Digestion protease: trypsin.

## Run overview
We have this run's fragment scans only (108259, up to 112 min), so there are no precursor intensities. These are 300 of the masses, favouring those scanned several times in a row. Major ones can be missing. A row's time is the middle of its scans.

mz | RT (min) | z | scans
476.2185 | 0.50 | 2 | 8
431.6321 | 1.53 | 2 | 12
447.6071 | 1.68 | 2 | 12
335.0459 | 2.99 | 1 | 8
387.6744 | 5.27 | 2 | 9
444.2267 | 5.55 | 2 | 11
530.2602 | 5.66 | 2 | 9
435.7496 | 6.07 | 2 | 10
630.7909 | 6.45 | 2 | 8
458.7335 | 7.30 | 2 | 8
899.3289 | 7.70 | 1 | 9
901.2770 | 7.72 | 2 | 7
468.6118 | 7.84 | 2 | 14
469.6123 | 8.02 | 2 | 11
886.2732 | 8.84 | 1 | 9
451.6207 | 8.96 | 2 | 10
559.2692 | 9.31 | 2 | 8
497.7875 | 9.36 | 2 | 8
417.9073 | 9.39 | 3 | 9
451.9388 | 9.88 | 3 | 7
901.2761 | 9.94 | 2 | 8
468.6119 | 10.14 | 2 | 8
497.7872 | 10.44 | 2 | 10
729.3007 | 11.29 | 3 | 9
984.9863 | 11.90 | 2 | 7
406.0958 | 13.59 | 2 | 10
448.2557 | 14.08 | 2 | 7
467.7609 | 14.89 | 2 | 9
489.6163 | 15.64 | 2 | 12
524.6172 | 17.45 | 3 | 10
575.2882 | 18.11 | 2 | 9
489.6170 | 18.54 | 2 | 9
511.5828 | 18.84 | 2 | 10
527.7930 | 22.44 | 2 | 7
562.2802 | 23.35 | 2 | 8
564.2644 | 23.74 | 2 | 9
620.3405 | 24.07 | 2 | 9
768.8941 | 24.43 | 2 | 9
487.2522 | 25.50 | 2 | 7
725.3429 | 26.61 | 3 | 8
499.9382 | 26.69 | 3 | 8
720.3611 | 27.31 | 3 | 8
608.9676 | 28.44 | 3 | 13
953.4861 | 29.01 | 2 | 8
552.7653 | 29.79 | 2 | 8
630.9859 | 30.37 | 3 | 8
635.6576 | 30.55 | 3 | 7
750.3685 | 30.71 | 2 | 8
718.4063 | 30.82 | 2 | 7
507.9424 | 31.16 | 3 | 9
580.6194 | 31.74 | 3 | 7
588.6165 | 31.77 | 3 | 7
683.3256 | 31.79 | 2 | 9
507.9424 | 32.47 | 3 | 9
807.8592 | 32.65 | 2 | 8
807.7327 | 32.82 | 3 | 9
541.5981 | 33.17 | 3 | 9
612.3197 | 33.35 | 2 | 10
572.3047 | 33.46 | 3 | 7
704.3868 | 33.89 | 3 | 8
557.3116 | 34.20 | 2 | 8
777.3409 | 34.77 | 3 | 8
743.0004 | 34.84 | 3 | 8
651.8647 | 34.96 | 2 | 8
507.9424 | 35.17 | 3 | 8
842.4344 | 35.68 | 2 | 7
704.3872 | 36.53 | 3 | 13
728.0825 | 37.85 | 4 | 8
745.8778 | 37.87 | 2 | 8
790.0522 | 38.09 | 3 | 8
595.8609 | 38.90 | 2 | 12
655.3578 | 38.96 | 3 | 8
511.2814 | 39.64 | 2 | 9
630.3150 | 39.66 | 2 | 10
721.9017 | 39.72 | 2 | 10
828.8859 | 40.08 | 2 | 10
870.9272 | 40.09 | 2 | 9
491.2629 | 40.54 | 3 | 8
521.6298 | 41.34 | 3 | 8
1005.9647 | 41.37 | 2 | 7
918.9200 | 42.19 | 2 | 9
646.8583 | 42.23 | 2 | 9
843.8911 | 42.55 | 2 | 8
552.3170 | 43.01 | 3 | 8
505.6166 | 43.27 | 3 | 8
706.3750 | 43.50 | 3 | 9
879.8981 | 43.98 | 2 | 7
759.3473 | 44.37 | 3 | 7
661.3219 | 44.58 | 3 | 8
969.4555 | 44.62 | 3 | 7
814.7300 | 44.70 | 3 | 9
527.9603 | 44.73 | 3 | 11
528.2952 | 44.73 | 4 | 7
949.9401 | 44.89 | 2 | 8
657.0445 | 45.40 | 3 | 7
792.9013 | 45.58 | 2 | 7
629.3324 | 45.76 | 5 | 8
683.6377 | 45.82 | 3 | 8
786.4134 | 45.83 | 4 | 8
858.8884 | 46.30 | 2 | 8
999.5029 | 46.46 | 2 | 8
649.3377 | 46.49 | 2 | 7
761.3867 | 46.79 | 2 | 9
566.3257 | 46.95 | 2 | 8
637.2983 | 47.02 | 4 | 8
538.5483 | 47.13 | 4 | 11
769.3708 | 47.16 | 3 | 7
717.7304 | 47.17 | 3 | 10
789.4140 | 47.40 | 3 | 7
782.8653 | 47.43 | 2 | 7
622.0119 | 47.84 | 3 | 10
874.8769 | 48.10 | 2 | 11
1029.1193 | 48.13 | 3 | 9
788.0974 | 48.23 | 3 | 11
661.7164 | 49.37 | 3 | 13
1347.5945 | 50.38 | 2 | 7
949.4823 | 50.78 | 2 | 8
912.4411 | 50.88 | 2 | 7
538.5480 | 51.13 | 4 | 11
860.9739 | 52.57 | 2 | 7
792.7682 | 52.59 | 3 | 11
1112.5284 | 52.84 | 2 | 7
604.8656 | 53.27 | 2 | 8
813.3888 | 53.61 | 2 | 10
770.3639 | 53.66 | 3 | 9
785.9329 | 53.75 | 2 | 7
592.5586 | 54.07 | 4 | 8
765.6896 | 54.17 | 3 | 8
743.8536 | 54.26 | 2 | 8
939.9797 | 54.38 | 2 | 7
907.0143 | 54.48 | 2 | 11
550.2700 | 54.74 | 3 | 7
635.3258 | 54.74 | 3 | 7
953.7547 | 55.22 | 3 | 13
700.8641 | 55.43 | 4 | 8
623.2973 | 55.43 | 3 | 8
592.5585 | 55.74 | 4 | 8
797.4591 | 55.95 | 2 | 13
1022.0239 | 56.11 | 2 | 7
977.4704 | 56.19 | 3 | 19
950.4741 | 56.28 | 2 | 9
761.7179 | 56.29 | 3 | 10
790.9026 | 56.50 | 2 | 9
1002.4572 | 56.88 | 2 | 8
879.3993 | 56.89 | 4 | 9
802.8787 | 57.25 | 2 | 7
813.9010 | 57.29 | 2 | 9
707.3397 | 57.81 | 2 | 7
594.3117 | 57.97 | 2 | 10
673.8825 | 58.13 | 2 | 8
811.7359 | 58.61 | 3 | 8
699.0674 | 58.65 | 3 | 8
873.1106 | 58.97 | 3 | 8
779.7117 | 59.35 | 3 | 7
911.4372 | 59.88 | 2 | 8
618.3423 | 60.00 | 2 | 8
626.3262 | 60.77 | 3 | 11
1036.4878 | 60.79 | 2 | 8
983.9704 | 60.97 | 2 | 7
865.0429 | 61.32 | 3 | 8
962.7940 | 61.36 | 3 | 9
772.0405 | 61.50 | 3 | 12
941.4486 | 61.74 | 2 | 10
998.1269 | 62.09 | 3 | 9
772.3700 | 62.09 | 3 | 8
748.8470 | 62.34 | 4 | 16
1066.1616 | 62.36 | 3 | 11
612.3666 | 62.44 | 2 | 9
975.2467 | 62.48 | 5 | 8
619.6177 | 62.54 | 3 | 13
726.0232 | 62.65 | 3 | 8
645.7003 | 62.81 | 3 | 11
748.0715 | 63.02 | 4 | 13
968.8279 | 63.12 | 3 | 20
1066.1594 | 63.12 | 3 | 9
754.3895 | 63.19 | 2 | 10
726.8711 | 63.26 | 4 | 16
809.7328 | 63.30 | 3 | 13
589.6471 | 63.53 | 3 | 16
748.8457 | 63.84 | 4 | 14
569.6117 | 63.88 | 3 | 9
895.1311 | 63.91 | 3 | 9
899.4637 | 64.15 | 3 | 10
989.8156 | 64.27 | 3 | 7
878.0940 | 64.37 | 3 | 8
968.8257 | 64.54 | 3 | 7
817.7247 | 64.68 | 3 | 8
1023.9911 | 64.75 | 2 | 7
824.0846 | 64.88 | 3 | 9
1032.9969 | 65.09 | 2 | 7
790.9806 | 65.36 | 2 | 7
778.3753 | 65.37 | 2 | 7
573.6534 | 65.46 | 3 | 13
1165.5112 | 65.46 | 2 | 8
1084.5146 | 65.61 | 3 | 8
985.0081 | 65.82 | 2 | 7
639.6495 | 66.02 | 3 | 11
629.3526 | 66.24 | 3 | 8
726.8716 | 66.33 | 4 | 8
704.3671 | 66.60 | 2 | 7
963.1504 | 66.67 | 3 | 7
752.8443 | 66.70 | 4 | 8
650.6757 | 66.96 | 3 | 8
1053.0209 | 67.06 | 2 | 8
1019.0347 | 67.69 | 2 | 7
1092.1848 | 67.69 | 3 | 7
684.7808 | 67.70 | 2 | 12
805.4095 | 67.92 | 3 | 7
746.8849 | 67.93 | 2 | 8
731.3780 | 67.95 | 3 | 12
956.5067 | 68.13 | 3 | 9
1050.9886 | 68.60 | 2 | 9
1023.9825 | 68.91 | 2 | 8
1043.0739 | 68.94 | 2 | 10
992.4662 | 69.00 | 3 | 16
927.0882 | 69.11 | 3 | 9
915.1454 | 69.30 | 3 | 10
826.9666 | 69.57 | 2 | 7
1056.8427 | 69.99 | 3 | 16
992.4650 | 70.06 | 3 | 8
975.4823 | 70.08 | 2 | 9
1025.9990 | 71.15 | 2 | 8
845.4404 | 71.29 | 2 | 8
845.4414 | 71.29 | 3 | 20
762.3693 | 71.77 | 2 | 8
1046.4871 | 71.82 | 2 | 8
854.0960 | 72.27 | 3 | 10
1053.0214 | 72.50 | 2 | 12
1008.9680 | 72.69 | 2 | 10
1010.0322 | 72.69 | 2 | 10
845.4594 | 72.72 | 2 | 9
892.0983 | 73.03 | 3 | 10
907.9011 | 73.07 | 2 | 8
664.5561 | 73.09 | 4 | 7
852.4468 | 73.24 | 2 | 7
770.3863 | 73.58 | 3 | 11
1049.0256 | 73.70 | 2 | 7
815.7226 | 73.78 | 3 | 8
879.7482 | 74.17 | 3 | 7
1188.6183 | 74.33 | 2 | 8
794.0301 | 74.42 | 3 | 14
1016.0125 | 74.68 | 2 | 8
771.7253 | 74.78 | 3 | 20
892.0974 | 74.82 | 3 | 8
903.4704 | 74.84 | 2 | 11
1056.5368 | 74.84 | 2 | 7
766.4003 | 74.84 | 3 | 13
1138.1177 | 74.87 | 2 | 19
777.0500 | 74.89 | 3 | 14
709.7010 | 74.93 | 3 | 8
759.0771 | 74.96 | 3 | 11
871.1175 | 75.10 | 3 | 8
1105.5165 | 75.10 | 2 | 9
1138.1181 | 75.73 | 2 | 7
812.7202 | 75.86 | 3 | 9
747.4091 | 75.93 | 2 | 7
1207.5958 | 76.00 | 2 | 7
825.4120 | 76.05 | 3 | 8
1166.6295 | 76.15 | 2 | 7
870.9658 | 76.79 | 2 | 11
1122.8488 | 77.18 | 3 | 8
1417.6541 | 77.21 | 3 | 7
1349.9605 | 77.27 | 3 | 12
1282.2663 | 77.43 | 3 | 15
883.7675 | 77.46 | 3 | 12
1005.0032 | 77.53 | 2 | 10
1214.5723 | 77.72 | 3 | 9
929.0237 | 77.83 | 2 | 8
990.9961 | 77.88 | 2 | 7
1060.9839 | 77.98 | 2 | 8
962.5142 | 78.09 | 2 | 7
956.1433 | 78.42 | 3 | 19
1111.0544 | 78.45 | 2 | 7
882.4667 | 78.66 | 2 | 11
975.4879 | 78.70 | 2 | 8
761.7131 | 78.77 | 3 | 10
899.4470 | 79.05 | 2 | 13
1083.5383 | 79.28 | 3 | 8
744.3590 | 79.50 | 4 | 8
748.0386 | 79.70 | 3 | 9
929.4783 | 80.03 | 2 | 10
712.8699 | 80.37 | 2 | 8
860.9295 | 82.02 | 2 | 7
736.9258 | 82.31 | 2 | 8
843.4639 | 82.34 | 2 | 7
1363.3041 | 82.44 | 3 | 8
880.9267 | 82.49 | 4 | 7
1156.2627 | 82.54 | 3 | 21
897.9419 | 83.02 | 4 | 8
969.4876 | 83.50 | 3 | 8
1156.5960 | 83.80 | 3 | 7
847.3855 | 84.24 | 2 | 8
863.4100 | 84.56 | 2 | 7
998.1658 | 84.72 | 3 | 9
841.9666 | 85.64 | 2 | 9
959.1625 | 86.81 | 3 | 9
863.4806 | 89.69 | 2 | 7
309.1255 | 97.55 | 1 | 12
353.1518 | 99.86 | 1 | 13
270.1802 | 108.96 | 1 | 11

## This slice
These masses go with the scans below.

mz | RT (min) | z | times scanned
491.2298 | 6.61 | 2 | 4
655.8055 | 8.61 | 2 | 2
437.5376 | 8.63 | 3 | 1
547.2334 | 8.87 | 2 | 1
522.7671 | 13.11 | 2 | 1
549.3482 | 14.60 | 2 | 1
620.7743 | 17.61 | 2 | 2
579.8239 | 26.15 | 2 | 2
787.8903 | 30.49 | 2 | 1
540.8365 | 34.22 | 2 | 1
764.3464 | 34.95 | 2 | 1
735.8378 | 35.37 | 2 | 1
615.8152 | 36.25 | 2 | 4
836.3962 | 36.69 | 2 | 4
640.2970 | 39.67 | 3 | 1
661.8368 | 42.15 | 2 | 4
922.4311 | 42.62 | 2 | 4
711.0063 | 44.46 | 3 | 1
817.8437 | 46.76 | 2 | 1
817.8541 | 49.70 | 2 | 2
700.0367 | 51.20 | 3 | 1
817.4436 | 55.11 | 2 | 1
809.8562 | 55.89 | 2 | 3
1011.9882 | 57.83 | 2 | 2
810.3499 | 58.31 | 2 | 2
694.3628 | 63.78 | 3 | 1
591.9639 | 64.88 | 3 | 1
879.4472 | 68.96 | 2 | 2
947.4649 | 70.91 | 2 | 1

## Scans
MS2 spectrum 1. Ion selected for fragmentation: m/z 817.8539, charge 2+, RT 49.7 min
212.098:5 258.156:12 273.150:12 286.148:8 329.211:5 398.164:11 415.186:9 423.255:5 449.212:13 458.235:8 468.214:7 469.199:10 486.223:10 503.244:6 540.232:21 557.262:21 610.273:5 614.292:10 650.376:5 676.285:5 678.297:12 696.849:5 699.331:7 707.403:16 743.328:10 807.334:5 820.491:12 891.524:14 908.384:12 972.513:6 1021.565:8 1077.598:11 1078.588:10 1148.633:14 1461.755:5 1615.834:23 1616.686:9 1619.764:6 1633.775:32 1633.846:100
Candidates:
1) WVYMFTEGNANM(+15.99)R (90%)
Peak annotations: 258.156 [a2+]; 449.212 [b3+]; 678.297 [y6+]; 807.334 [y7+]; 908.384 [y8+]

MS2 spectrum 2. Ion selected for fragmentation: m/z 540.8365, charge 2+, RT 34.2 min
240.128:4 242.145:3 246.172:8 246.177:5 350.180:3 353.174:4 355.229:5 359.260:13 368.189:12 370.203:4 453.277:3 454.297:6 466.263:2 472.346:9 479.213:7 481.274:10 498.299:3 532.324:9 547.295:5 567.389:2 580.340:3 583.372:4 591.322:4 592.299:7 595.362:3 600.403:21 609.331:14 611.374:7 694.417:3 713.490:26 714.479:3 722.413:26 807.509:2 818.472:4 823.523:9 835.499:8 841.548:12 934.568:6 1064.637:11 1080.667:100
Candidates:
1) (-17.03)-QKQLQIIVK (99%)
Peak annotations: 246.177 [y2+]; 350.180 [b3-H2O+]; 355.229 [internal-LQI]; 359.260 [y3+]; 368.189 [b3+]; 370.203 [internal-QLQ]; 453.277 [a4+]; 454.297 [internal-QIIV]; 472.346 [y4+]; 481.274 [b4+]; 498.299 [internal-KQLQ]; 532.324 [precursor-NH3++]; 583.372 [y5-NH3+]; 591.322 [b5-H2O+]; 592.299 [b5-NH3+]; 600.403 [y5+]; 609.331 [b5+]; 694.417 [a6+]; 713.490 [y6+]; 722.413 [b6+]; 818.472 [b7-NH3+]; 835.499 [b7+]; 841.548 [y7+]; 934.568 [b8+]; 1080.667 [precursor+]

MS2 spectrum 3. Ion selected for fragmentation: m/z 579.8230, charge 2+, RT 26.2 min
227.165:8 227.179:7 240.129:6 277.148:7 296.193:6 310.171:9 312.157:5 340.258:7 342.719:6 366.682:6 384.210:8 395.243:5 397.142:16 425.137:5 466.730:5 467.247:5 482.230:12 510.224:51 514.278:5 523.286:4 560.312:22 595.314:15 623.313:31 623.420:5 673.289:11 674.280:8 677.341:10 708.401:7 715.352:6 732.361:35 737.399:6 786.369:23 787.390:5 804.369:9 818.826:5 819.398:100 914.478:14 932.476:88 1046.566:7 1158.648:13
Candidates:
1) LILSGDHIYK (99%)
Peak annotations: 227.179 [b2+]; 310.171 [y2+]; 340.258 [b3+]; 366.682 [y6++]; 397.142 [internal-SGDH]; 514.278 [y9-H2O++]; 523.286 [y9++]; 560.312 [y4+]; 715.352 [y6-NH3+]; 732.361 [y6+]; 819.398 [y7+]; 914.478 [y8-H2O+]; 932.476 [y8+]; 1158.648 [precursor+]

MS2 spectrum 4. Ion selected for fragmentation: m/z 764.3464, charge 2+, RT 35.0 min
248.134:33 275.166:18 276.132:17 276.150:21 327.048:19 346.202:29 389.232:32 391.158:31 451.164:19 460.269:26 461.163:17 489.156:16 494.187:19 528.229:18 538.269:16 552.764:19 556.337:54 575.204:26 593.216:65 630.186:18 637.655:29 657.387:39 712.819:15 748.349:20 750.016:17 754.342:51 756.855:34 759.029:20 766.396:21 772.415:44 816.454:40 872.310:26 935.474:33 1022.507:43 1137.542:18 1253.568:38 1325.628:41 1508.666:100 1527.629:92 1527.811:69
Candidates:
1) (+57.02)-AFDDSYDTPIAAGK (70%)
Peak annotations: 248.134 [a2+]; 275.166 [y3+]; 276.132 [b2+]; 346.202 [y4+]; 391.158 [b3+]; 556.337 [y6+]; 575.204 [b5-H2O+]; 593.216 [b5+]; 657.387 [y7+]; 772.415 [y8+]; 935.474 [y9+]; 1022.507 [y10+]; 1137.542 [y11+]

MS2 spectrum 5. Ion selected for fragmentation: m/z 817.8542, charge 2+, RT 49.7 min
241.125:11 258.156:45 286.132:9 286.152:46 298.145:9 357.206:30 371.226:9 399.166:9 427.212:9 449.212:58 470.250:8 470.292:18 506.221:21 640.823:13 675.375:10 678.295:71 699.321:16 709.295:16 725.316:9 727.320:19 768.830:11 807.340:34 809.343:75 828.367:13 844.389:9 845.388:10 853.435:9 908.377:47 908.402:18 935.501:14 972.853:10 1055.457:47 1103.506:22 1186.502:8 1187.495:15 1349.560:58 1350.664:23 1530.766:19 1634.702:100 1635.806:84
Same precursor as scan 1 and at about the same time. Shared peaks include scan 1's b3+, y6+, y7+ and y8+.
Candidates:
1) WVYMFTEGNANM(+15.99)R (99%)
Peak annotations: 258.156 [a2+]; 286.152 [b2+]; 449.212 [b3+]; 678.295 [y6+]; 727.320 [b5+]; 807.340 [y7+]; 809.343 [precursor-NH3++]; 828.367 [b6+]; 844.389 [y8-CH4SO+]; 908.377 [y8+]; 1055.457 [y9+]; 1186.502 [y10+]; 1349.560 [y11+]; 1634.702 [precursor+]

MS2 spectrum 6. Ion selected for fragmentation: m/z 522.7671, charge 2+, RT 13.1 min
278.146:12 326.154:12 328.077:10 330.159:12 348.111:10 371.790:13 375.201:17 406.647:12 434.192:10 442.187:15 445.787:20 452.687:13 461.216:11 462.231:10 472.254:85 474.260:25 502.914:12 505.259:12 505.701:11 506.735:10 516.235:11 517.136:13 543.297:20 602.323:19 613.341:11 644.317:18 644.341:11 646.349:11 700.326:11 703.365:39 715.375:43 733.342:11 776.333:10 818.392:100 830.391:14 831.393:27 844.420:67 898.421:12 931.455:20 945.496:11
Candidates:
1) LSEATAPPMK (99%)
Peak annotations: 278.146 [y2+]; 326.154 [internal-PPM]; 330.159 [b3+]; 375.201 [y3+]; 472.254 [y4+]; 543.297 [y5+]; 644.341 [y6+]; 715.375 [y7+]; 844.420 [y8+]; 898.421 [b9+]; 931.455 [y9+]

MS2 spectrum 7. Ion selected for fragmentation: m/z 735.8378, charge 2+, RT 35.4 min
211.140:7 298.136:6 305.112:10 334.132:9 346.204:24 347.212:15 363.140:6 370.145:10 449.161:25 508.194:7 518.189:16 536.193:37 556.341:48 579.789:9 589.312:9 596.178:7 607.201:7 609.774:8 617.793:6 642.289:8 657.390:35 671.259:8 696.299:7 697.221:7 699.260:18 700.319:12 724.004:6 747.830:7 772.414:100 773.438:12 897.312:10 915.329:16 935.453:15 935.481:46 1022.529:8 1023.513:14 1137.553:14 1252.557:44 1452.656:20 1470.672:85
Candidates:
1) AFDDSYDTPIAAGK (99%)
Peak annotations: 334.132 [b3+]; 346.204 [y4+]; 449.161 [b4+]; 518.189 [b5-H2O+]; 536.193 [b5+]; 556.341 [y6+]; 617.793 [y12-H2O++]; 657.390 [y7+]; 671.259 [a6+]; 699.260 [b6+]; 700.319 [y13++]; 772.414 [y8+]; 897.312 [b8-H2O+]; 915.329 [b8+]; 935.481 [y9+]; 1022.529 [y10+]; 1137.553 [y11+]; 1252.557 [y12+]; 1470.672 [precursor+]

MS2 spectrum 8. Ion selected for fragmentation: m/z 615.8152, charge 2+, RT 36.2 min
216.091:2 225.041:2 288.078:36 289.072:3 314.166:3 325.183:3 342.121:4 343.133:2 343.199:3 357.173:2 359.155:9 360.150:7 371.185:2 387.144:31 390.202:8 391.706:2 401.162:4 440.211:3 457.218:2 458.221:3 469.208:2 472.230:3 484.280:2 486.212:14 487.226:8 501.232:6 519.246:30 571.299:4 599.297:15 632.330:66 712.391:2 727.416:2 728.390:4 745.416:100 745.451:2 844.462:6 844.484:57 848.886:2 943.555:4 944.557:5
Candidates:
1) DGDVVLLENTR (99%)
Peak annotations: 288.078 [b3+]; 314.166 [internal-DVV]; 357.173 [internal-LEN]; 359.155 [a4+]; 371.185 [internal-GDVV]; 387.144 [b4+]; 390.202 [y3+]; 458.221 [a5+]; 486.212 [b5+]; 501.232 [y4-H2O+]; 519.246 [y4+]; 571.299 [a6+]; 599.297 [b6+]; 632.330 [y5+]; 712.391 [b7+]; 727.416 [y6-H2O+]; 728.390 [y6-NH3+]; 745.416 [y6+]; 844.484 [y7+]; 943.555 [y8+]; 944.557 [y8+ iso1]

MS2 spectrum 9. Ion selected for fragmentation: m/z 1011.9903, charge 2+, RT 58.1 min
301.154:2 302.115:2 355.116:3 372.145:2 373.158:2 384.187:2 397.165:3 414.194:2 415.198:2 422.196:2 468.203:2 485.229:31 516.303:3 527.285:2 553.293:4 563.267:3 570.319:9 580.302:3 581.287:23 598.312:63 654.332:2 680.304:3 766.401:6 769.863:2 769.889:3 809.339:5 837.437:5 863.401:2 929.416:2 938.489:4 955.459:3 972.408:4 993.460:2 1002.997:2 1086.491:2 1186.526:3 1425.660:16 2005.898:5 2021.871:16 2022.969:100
Candidates:
1) IANGEIPAATLYEDENFR (99%)
Peak annotations: 414.194 [internal-NGEI]; 468.203 [b5-NH3+]; 485.229 [b5+]; 570.319 [a6+]; 580.302 [b6-H2O+]; 581.287 [b6-NH3+]; 598.312 [b6+]; 680.304 [y5+]; 766.401 [b8+]; 769.889 [y13++]; 809.339 [y6+]; 837.437 [b9+]; 938.489 [b10+]; 955.459 [y17++]; 972.408 [y7+]; 1002.997 [precursor-H2O++]; 1186.526 [y9+]; 1425.660 [y12+]; 2022.969 [precursor+]

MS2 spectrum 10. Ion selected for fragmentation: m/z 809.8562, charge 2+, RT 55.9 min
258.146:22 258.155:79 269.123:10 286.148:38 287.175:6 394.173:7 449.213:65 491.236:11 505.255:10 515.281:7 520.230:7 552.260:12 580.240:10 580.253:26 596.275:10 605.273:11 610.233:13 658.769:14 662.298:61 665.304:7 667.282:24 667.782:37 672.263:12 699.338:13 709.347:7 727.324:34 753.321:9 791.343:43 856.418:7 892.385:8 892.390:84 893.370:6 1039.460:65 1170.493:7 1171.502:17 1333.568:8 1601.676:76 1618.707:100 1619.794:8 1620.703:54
Relative to scan 1, the neutral mass is about 16.00 Da lighter. Shared peaks include scan 1's b3+. Moved by the same mass: that scan's y6+ to 662.298, y7+ to 791.343, y8+ to 892.390.
Candidates:
1) WVYMFTEGNANMR (99%)
Peak annotations: 258.155 [a2+]; 286.148 [b2+]; 449.213 [b3+]; 491.236 [y4+]; 520.230 [y9++]; 552.260 [a4+]; 580.253 [b4+]; 605.273 [y5+]; 658.769 [y11-NH3++]; 662.298 [y6+]; 667.282 [y11++]; 667.782 [y11++ iso1]; 727.324 [b5+]; 791.343 [y7+]; 892.390 [y8+]; 1039.460 [y9+]; 1170.493 [y10+]; 1333.568 [y11+]; 1618.707 [precursor+]

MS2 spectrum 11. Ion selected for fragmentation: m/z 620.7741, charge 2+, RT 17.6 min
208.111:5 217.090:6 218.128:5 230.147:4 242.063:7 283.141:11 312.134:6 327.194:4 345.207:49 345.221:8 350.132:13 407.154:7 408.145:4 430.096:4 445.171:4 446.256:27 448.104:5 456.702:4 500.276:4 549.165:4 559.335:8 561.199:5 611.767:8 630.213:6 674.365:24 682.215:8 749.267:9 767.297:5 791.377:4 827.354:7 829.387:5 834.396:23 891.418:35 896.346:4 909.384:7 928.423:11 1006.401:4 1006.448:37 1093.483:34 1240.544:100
Candidates:
1) FSDGC(+57.02)DLTPTK (99%)
Peak annotations: 230.147 [y2-H2O+]; 345.207 [y3+]; 350.132 [b3+]; 407.154 [b4+]; 446.256 [y4+]; 549.165 [b5-H2O+]; 559.335 [y5+]; 611.767 [precursor-H2O++]; 674.365 [y6+]; 682.215 [b6+]; 834.396 [y7+]; 891.418 [y8+]; 896.346 [b8+]; 1006.448 [y9+]; 1093.483 [y10+]; 1240.544 [precursor+]

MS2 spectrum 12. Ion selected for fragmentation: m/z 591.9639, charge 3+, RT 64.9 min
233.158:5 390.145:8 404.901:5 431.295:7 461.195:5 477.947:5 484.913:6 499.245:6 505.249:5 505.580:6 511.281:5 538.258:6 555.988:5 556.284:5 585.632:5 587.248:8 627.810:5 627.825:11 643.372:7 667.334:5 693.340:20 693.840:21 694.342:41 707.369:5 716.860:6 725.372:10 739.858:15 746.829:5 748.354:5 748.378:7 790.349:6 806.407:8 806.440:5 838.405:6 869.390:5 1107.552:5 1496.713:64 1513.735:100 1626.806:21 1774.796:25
Candidates:
1) FIQMFSDVVM(+15.99)EVGKK (99%)
Peak annotations: 431.295 [y4+]; 505.249 [y13+++]; 505.580 [y13+++ iso1]; 627.825 [y11++]; 643.372 [y6-CH4SO+]; 667.334 [b5+]; 693.340 [y12++]; 693.840 [y12++ iso1]; 707.369 [y6+]; 748.378 [y13-H2O++]; 806.440 [y7+]; 869.390 [b7+]; 1107.552 [y10+]; 1496.713 [y13-NH3+]; 1513.735 [y13+]; 1626.806 [y14+]

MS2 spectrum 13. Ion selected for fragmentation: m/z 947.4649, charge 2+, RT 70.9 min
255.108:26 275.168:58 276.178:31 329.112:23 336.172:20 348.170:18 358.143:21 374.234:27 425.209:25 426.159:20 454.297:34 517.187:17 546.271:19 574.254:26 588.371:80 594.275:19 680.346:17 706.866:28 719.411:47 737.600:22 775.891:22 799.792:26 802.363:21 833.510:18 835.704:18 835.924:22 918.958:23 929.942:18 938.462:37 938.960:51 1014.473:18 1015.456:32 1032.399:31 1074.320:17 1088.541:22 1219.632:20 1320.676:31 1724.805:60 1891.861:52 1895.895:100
Candidates:
1) GINTGMTEEELMTLVQK (90%)
Peak annotations: 275.168 [y2+]; 374.234 [y3+]; 425.209 [b5-H2O+]; 588.371 [y5+]; 719.411 [y6+]; 918.958 [y16++]; 938.462 [precursor-H2O++]; 938.960 [precursor-NH3++]; 1219.632 [y10+]; 1320.676 [y11+]

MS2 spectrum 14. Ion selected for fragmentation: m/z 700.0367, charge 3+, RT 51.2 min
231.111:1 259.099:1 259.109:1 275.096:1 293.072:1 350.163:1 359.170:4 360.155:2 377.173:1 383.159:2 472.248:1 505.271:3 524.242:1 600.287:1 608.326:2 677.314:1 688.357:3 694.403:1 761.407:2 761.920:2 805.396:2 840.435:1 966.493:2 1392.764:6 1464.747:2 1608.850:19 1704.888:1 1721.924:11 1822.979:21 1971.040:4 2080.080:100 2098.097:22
Candidates:
1) QFTISEGHLIVRPDQMVK (90%)
Peak annotations: 259.109 [b2-NH3+]; 359.170 [b3-H2O+]; 360.155 [b3-NH3+]; 377.173 [b3+]; 472.248 [b4-H2O+]; 505.271 [y4+]; 608.326 [y16+++]; 761.407 [y13++]; 1392.764 [y12+]; 1608.850 [y14+]; 1704.888 [b15-NH3+]; 1721.924 [b15+]; 1822.979 [y16+]; 2098.097 [precursor+]

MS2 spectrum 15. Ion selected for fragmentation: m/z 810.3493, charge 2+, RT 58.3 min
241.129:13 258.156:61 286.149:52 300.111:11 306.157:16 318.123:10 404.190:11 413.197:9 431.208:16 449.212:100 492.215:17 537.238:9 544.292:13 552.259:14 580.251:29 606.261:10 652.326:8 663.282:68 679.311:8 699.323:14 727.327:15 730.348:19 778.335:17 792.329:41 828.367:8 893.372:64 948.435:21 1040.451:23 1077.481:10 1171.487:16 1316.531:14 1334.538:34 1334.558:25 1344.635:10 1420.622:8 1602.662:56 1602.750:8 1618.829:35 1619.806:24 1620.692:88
Compared with scan 10, this peptide measures about 0.99 Da heavier. Recurring here: scan 10's b2+, b3+, b4+ and b5+. Moved by the same mass: scan 10's y4+ to 492.215, y5+ to 606.261, y6+ to 663.282, y7+ to 792.329, y8+ to 893.372.
Candidates:
1) WVYMFTEGNAN(+0.98)MR (95%)
Peak annotations: 258.156 [a2+]; 286.149 [b2+]; 306.157 [y2+]; 431.208 [b3-H2O+]; 449.212 [b3+]; 492.215 [y4+]; 552.259 [a4+]; 580.251 [b4+]; 606.261 [y5+]; 663.282 [y6+]; 699.323 [a5+]; 727.327 [b5+]; 792.329 [y7+]; 828.367 [b6+]; 893.372 [y8+]; 1040.451 [y9+]; 1171.487 [y10+]; 1316.531 [y11-H2O+]; 1334.558 [y11+]

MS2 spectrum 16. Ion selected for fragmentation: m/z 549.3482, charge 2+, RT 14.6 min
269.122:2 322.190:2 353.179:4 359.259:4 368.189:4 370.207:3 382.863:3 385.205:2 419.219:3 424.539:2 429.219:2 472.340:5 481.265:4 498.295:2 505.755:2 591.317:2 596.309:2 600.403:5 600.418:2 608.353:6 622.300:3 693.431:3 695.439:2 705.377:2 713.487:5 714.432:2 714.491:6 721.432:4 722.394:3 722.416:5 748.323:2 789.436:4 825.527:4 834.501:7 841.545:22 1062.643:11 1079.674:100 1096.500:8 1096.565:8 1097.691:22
Compared with scan 2, the neutral mass is about 17.02 Da heavier. Recurring here: that scan's y3+, y4+, y5+, y6+ and y7+. Shifted by that mass: scan 2's b4+ to 498.295.
Candidates:
1) QKQLQIIVK (99%)
Peak annotations: 359.259 [y3+]; 368.189 [b3-NH3+]; 370.207 [internal-QLQ]; 472.340 [y4+]; 481.265 [b4-NH3+]; 498.295 [b4+]; 600.403 [y5+]; 608.353 [b5-H2O+]; 713.487 [y6+]; 721.432 [b6-H2O+]; 722.416 [b6-NH3+]; 834.501 [b7-H2O+]; 841.545 [y7+]; 1097.691 [precursor+]

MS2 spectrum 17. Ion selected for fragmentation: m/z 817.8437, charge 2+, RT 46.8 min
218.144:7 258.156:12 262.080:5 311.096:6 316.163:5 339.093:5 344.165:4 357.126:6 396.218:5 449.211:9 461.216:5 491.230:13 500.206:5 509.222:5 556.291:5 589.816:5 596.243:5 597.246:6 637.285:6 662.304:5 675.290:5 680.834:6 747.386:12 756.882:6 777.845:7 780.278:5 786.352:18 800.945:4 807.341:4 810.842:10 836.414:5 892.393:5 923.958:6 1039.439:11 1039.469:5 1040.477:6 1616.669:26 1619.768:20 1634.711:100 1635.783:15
Against scan 10, the neutral mass is about 15.98 Da heavier. Shared peaks include scan 10's b3+, y4+, y6+, y8+ and y9+.
Candidates:
1) WVYM(+15.99)FTEGNANMR (90%)
Peak annotations: 258.156 [a2+]; 449.211 [b3+]; 491.230 [y4+]; 596.243 [b4+]; 662.304 [y6+]; 675.290 [y11++]; 892.393 [y8+]; 1039.469 [y9+]; 1040.477 [y9+ iso1]; 1634.711 [precursor+]

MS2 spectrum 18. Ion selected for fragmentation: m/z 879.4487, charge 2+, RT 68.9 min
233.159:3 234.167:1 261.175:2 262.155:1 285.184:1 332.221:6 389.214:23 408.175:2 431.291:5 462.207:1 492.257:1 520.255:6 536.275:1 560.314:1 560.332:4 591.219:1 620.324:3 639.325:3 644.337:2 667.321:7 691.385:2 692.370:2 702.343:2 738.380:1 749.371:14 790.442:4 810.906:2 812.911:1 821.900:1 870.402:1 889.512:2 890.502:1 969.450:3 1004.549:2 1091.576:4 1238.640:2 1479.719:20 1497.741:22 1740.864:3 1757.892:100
Compared with scan 12, the neutral mass is about 15.99 Da lighter. The peaks in common include scan 12's b5+ and y4+. Moved by the same mass: that scan's y6+ to 691.385, y7+ to 790.442, y10+ to 1091.576, y13+ to 1497.741.
Candidates:
1) FIQMFSDVVMEVGKK (99%)
Peak annotations: 233.159 [a2+]; 332.221 [y3+]; 389.214 [b3+]; 431.291 [y4+]; 492.257 [a4+]; 520.255 [b4+]; 560.332 [y5+]; 639.325 [a5+]; 667.321 [b5+]; 691.385 [y6+]; 749.371 [y13++]; 790.442 [y7+]; 889.512 [y8+]; 1004.549 [y9+]; 1091.576 [y10+]; 1238.640 [y11+]; 1479.719 [y13-H2O+]; 1497.741 [y13+]; 1757.892 [precursor+]

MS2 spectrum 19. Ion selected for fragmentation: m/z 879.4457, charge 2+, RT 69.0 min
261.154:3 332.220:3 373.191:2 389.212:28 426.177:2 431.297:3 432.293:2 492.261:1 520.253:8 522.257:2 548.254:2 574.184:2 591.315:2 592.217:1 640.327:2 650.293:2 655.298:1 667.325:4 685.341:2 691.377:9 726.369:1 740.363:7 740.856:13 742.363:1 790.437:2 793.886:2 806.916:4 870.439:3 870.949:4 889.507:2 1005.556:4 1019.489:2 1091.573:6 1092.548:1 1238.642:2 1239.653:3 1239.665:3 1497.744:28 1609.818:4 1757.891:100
The same precursor as scan 18 and at about the same time. Shared peaks include that scan's b5+, y4+, y6+, y7+, y8+, y10+, y11+ and y13+.
Candidates:
1) FIQMFSDVVMEVGKK (99%)
Peak annotations: 261.154 [b2+]; 373.191 [internal-IQM]; 389.212 [b3+]; 431.297 [y4+]; 492.261 [a4+]; 520.253 [b4+]; 650.293 [b5-NH3+]; 667.325 [b5+]; 685.341 [y12++]; 691.377 [y6+]; 740.363 [y13-H2O++]; 740.856 [y13-NH3++]; 790.437 [y7+]; 870.439 [precursor-H2O++]; 870.949 [precursor-NH3++]; 889.507 [y8+]; 1091.573 [y10+]; 1238.642 [y11+]; 1497.744 [y13+]; 1757.891 [precursor+]

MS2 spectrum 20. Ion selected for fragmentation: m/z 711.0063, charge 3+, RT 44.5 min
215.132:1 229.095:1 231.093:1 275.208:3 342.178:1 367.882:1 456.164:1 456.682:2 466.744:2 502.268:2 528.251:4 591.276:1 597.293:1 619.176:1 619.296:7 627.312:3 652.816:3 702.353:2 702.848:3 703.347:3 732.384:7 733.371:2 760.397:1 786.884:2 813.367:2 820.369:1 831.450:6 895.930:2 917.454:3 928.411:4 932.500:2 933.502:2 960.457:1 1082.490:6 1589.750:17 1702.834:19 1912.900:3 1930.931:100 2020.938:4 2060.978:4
Candidates:
1) AEPMLGEVGEDATVINDDKK (99%)
Peak annotations: 275.208 [y2+]; 466.744 [y8++]; 502.268 [y9++]; 619.296 [y5+]; 627.312 [internal-PMLGEV]; 652.816 [y12++]; 702.353 [y13++]; 732.384 [y6+]; 831.450 [y7+]; 917.454 [y17++]; 932.500 [y8+]; 933.502 [y8+ iso1]; 1589.750 [y15+]; 1702.834 [y16+]; 1912.900 [y18-H2O+]; 1930.931 [y18+]

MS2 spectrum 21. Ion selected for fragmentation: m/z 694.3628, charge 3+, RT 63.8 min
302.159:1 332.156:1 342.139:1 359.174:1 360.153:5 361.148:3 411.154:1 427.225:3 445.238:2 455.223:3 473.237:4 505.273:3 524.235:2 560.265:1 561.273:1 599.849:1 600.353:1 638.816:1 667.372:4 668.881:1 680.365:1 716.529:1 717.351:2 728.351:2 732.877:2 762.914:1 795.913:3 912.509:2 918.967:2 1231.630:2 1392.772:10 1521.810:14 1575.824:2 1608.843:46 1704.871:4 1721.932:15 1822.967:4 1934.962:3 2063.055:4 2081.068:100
Compared with scan 14, this peptide measures about 17.02 Da lighter. Recurring here: that scan's y4+, y12+, y14+ and y16+. Moved by the same mass: scan 14's b3+ to 360.153, b15+ to 1704.871.
Candidates:
1) (-17.03)-QFTISEGHLIVRPDQMVK (99%)
Peak annotations: 332.156 [a3+]; 342.139 [b3-H2O+]; 359.174 [y6++]; 360.153 [b3+]; 455.223 [b4-H2O+]; 473.237 [b4+]; 505.273 [y4+]; 560.265 [b5+]; 599.849 [y10++]; 600.353 [y10++ iso1]; 717.351 [y6+]; 795.913 [y14-H2O++]; 1392.772 [y12+]; 1521.810 [y13+]; 1608.843 [y14+]; 1704.871 [b15+]; 1721.932 [y15+]; 1822.967 [y16+]; 1934.962 [b17+]; 2081.068 [precursor+]

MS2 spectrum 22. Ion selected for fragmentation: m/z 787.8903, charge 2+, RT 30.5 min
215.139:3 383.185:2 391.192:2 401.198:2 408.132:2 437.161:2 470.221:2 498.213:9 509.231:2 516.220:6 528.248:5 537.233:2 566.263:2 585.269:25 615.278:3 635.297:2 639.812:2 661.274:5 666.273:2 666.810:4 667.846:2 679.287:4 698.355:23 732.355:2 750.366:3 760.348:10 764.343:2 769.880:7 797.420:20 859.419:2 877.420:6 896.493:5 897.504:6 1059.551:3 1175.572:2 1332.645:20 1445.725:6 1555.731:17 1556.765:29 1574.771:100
Candidates:
1) EIGTDYVVIGHSER (99%)
Peak annotations: 215.139 [a2+]; 383.185 [b4-H2O+]; 391.192 [y3+]; 401.198 [b4+]; 437.161 [internal-GTDY]; 498.213 [b5-H2O+]; 516.220 [b5+]; 528.248 [y4+]; 585.269 [y5+]; 661.274 [b6-H2O+]; 679.287 [b6+]; 698.355 [y6+]; 760.348 [b7-H2O+]; 797.420 [y7+]; 859.419 [b8-H2O+]; 877.420 [b8+]; 896.493 [y8+]; 1059.551 [y9+]; 1332.645 [y12+]; 1445.725 [y13+]; 1574.771 [precursor+]

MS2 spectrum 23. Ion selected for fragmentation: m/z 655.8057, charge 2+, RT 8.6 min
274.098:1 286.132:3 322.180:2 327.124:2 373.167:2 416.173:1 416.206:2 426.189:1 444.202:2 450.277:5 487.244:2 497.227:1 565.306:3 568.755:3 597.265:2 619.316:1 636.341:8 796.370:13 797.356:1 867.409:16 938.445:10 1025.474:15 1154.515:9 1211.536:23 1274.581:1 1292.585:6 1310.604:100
Candidates:
1) VGESAAC(+57.02)ADKFR (99%)
Peak annotations: 286.132 [b3+]; 322.180 [y2+]; 373.167 [b4+]; 426.189 [b5-H2O+]; 444.202 [b5+]; 450.277 [y3+]; 497.227 [b6-H2O+]; 565.306 [y4+]; 568.755 [b11++]; 597.265 [y11-H2O++]; 619.316 [y5-NH3+]; 636.341 [y5+]; 796.370 [y6+]; 867.409 [y7+]; 938.445 [y8+]; 1025.474 [y9+]; 1154.515 [y10+]; 1211.536 [y11+]; 1310.604 [precursor+]

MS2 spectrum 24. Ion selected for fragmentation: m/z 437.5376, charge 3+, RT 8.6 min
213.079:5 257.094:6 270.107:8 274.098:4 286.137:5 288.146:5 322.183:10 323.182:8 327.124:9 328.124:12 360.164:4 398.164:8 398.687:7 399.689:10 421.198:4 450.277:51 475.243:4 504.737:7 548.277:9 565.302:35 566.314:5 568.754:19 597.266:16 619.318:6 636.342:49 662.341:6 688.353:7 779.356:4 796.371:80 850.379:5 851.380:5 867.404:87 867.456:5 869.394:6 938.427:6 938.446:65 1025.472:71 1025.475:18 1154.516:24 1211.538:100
The same neutral mass as scan 23, in a different charge state and at about the same time. Shared peaks include that scan's y4+, y5+, y6+, y7+, y8+, y9+, y10+ and y11+.
Candidates:
1) VGESAAC(+57.02)ADKFR (99%)
Peak annotations: 286.137 [b3+]; 322.183 [y2+]; 398.687 [y6++]; 450.277 [y3+]; 504.737 [y9-NH3++]; 548.277 [y4-NH3+]; 565.302 [y4+]; 568.754 [b11++]; 597.266 [y11-H2O++]; 619.318 [y5-NH3+]; 636.342 [y5+]; 779.356 [y6-NH3+]; 796.371 [y6+]; 850.379 [y7-NH3+]; 851.380 [y7-NH3+ iso1]; 867.404 [y7+]; 938.446 [y8+]; 1025.475 [y9+]; 1154.516 [y10+]; 1211.538 [y11+]

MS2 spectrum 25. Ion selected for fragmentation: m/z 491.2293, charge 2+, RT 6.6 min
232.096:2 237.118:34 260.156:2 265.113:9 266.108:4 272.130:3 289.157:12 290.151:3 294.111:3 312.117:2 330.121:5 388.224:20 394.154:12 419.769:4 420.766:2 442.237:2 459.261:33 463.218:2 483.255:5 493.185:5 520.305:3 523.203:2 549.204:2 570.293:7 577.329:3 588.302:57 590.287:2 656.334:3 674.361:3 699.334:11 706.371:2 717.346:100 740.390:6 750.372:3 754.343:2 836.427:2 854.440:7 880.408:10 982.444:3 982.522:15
Candidates:
1) TYEEAVGGR (99%)
Peak annotations: 237.118 [a2+]; 265.113 [b2+]; 272.130 [y3-NH3+]; 289.157 [y3+]; 388.224 [y4+]; 394.154 [b3+]; 442.237 [y5-NH3+]; 459.261 [y5+]; 493.185 [internal-YEEA]; 523.203 [b4+]; 570.293 [y6-H2O+]; 588.302 [y6+]; 699.334 [y7-H2O+]; 717.346 [y7+]; 880.408 [y8+]

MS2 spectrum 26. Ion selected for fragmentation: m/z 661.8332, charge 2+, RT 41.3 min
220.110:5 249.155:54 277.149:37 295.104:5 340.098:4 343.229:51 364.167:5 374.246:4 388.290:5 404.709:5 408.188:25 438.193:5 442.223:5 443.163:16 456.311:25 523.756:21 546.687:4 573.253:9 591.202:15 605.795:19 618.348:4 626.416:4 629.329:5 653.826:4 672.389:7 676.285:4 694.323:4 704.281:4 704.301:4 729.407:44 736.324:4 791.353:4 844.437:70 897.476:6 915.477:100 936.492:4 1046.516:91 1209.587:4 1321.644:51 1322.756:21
Candidates:
1) IYMADGSELPVK (99%)
Peak annotations: 249.155 [a2+]; 277.149 [b2+]; 343.229 [y3+]; 408.188 [b3+]; 456.311 [y4+]; 523.756 [y10++]; 672.389 [y6+]; 729.407 [y7+]; 844.437 [y8+]; 897.476 [y9-H2O+]; 915.477 [y9+]; 1046.516 [y10+]; 1209.587 [y11+]

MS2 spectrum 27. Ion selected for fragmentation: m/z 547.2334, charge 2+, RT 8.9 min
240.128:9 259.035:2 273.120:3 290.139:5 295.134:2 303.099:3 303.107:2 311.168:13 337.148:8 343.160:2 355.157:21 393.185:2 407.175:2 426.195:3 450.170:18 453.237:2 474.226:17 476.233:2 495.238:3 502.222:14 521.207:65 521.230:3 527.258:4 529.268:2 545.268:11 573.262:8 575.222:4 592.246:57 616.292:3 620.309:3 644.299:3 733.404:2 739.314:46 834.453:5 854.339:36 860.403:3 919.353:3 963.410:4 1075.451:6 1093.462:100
Candidates:
1) (-17.03)-QKDFAAC(+57.02)DR (99%)
Peak annotations: 240.128 [b2+]; 273.120 [y2-NH3+]; 303.107 [internal-AAC(+57.02)]; 337.148 [b3-H2O+]; 355.157 [b3+]; 450.170 [y3+]; 502.222 [b4+]; 521.207 [y4+]; 545.268 [a5+]; 573.262 [b5+]; 575.222 [y5-NH3+]; 592.246 [y5+]; 644.299 [b6+]; 739.314 [y6+]; 854.339 [y7+]; 919.353 [b8+]; 1093.462 [precursor+]

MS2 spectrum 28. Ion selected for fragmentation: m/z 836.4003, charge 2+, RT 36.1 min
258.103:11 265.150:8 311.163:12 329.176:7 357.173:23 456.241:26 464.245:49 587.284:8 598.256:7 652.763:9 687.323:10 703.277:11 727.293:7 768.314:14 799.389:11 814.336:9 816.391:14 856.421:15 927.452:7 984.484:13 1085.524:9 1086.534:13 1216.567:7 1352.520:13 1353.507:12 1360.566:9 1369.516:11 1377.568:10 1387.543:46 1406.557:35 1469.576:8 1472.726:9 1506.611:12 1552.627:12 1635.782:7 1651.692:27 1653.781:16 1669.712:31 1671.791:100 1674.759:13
Candidates:
1) EAGVVMTGAGATYPYGK (99%)
Peak annotations: 357.173 [b4+]; 456.241 [b5+]; 464.245 [y4+]; 587.284 [b6+]; 799.389 [y7+]; 816.391 [b9+]; 856.421 [y8+]; 927.452 [y9+]; 984.484 [y10+]; 1085.524 [y11+]; 1216.567 [y12+]; 1671.791 [precursor+]

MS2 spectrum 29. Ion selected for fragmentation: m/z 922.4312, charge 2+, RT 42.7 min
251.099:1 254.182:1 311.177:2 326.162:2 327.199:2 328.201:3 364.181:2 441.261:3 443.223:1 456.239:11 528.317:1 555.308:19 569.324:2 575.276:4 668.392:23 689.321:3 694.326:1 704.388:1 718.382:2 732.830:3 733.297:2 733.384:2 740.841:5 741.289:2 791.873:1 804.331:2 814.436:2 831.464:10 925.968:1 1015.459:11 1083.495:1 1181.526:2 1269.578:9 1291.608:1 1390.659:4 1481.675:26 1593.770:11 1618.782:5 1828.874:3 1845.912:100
Candidates: unassigned

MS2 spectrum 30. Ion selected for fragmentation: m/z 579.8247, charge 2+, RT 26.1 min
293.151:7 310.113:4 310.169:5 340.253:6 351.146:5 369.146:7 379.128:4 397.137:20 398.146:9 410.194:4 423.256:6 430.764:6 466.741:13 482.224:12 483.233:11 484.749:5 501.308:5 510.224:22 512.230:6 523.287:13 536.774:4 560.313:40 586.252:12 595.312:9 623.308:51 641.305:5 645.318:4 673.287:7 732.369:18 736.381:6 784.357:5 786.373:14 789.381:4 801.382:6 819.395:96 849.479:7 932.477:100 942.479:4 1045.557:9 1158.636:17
The same precursor as scan 3 and at about the same time. Shared peaks include that scan's b3+, y2+, y4+, y6+, y7+, y8+ and y9++.
Candidates:
1) LILSGDHIYK (99%)
Peak annotations: 293.151 [y2-NH3+]; 310.113 [internal-GDH]; 310.169 [y2+]; 340.253 [b3+]; 410.194 [y7++]; 423.256 [y3+]; 466.741 [y8++]; 523.287 [y9++]; 560.313 [y4+]; 732.369 [y6+]; 736.381 [b7+]; 801.382 [y7-H2O+]; 819.395 [y7+]; 849.479 [b8+]; 932.477 [y8+]; 1045.557 [y9+]; 1158.636 [precursor+]

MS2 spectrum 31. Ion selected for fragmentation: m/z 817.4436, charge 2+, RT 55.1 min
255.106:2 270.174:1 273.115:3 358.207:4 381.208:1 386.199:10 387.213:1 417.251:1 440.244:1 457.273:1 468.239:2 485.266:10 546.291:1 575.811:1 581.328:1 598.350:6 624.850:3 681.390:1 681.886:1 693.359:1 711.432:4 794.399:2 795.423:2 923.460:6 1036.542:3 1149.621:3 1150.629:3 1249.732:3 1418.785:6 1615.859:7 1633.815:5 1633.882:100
Candidates:
1) NTGLVIIETFENRK (99%)
Peak annotations: 255.106 [b3-H2O+]; 273.115 [b3+]; 358.207 [a4+]; 386.199 [b4+]; 417.251 [y3+]; 457.273 [a5+]; 468.239 [b5-NH3+]; 485.266 [b5+]; 546.291 [y4+]; 581.328 [b6-NH3+]; 598.350 [b6+]; 624.850 [y10++]; 681.390 [y11++]; 681.886 [y11++ iso1]; 693.359 [y5+]; 711.432 [b7+]; 794.399 [y6+]; 923.460 [y7+]; 1036.542 [y8+]; 1149.621 [y9+]; 1150.629 [y9+ iso1]; 1418.785 [y12+]; 1633.882 [precursor+]

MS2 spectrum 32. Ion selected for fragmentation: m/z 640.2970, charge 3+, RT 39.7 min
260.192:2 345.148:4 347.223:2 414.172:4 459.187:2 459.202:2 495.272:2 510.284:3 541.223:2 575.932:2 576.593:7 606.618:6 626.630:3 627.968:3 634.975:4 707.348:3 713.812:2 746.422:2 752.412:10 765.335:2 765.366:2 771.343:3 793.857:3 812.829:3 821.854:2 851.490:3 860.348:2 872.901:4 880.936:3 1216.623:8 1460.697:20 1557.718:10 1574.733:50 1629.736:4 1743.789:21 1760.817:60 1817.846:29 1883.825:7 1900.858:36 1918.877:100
Candidates:
1) TGWNDENNHVIEYSLK (99%)
Peak annotations: 260.192 [y2+]; 345.148 [b3+]; 347.223 [y3+]; 459.202 [b4+]; 510.284 [y4+]; 606.618 [y15+++]; 752.412 [y6+]; 821.854 [b14-NH3++]; 851.490 [y7+]; 1216.623 [y10+]; 1460.697 [y12+]; 1557.718 [y13-NH3+]; 1574.733 [y13+]; 1743.789 [y14-NH3+]; 1760.817 [y14+]; 1817.846 [y15+]; 1918.877 [precursor+]

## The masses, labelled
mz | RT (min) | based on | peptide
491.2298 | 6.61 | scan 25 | TYEEAVGGR
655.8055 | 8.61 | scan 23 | VGESAAC(+57.02)ADKFR
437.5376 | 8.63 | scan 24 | VGESAAC(+57.02)ADKFR
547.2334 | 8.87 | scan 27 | (-17.03)-QKDFAAC(+57.02)DR
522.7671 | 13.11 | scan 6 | LSEATAPPMK
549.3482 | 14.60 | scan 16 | QKQLQIIVK
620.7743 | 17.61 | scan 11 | FSDGC(+57.02)DLTPTK
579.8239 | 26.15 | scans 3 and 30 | LILSGDHIYK
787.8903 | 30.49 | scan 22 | EIGTDYVVIGHSER
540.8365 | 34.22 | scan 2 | (-17.03)-QKQLQIIVK
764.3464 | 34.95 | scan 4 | (+57.02)-AFDDSYDTPIAAGK (uncertain)
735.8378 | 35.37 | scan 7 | AFDDSYDTPIAAGK
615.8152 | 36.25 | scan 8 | DGDVVLLENTR
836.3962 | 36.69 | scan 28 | EAGVVMTGAGATYPYGK
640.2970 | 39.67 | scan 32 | TGWNDENNHVIEYSLK
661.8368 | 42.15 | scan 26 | IYMADGSELPVK
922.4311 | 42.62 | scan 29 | unknown
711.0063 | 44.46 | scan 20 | AEPMLGEVGEDATVINDDKK
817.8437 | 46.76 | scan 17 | WVYM(+15.99)FTEGNANMR
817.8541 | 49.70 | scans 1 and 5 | WVYMFTEGNANM(+15.99)R
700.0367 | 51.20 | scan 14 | QFTISEGHLIVRPDQMVK
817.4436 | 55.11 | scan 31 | NTGLVIIETFENRK
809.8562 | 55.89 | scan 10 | WVYMFTEGNANMR
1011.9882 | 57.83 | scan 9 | IANGEIPAATLYEDENFR
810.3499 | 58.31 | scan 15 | WVYMFTEGNAN(+0.98)MR
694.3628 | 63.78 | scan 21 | (-17.03)-QFTISEGHLIVRPDQMVK
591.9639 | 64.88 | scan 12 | FIQMFSDVVM(+15.99)EVGKK
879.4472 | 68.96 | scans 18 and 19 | FIQMFSDVVMEVGKK
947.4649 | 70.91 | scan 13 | GINTGMTEEELMTLVQK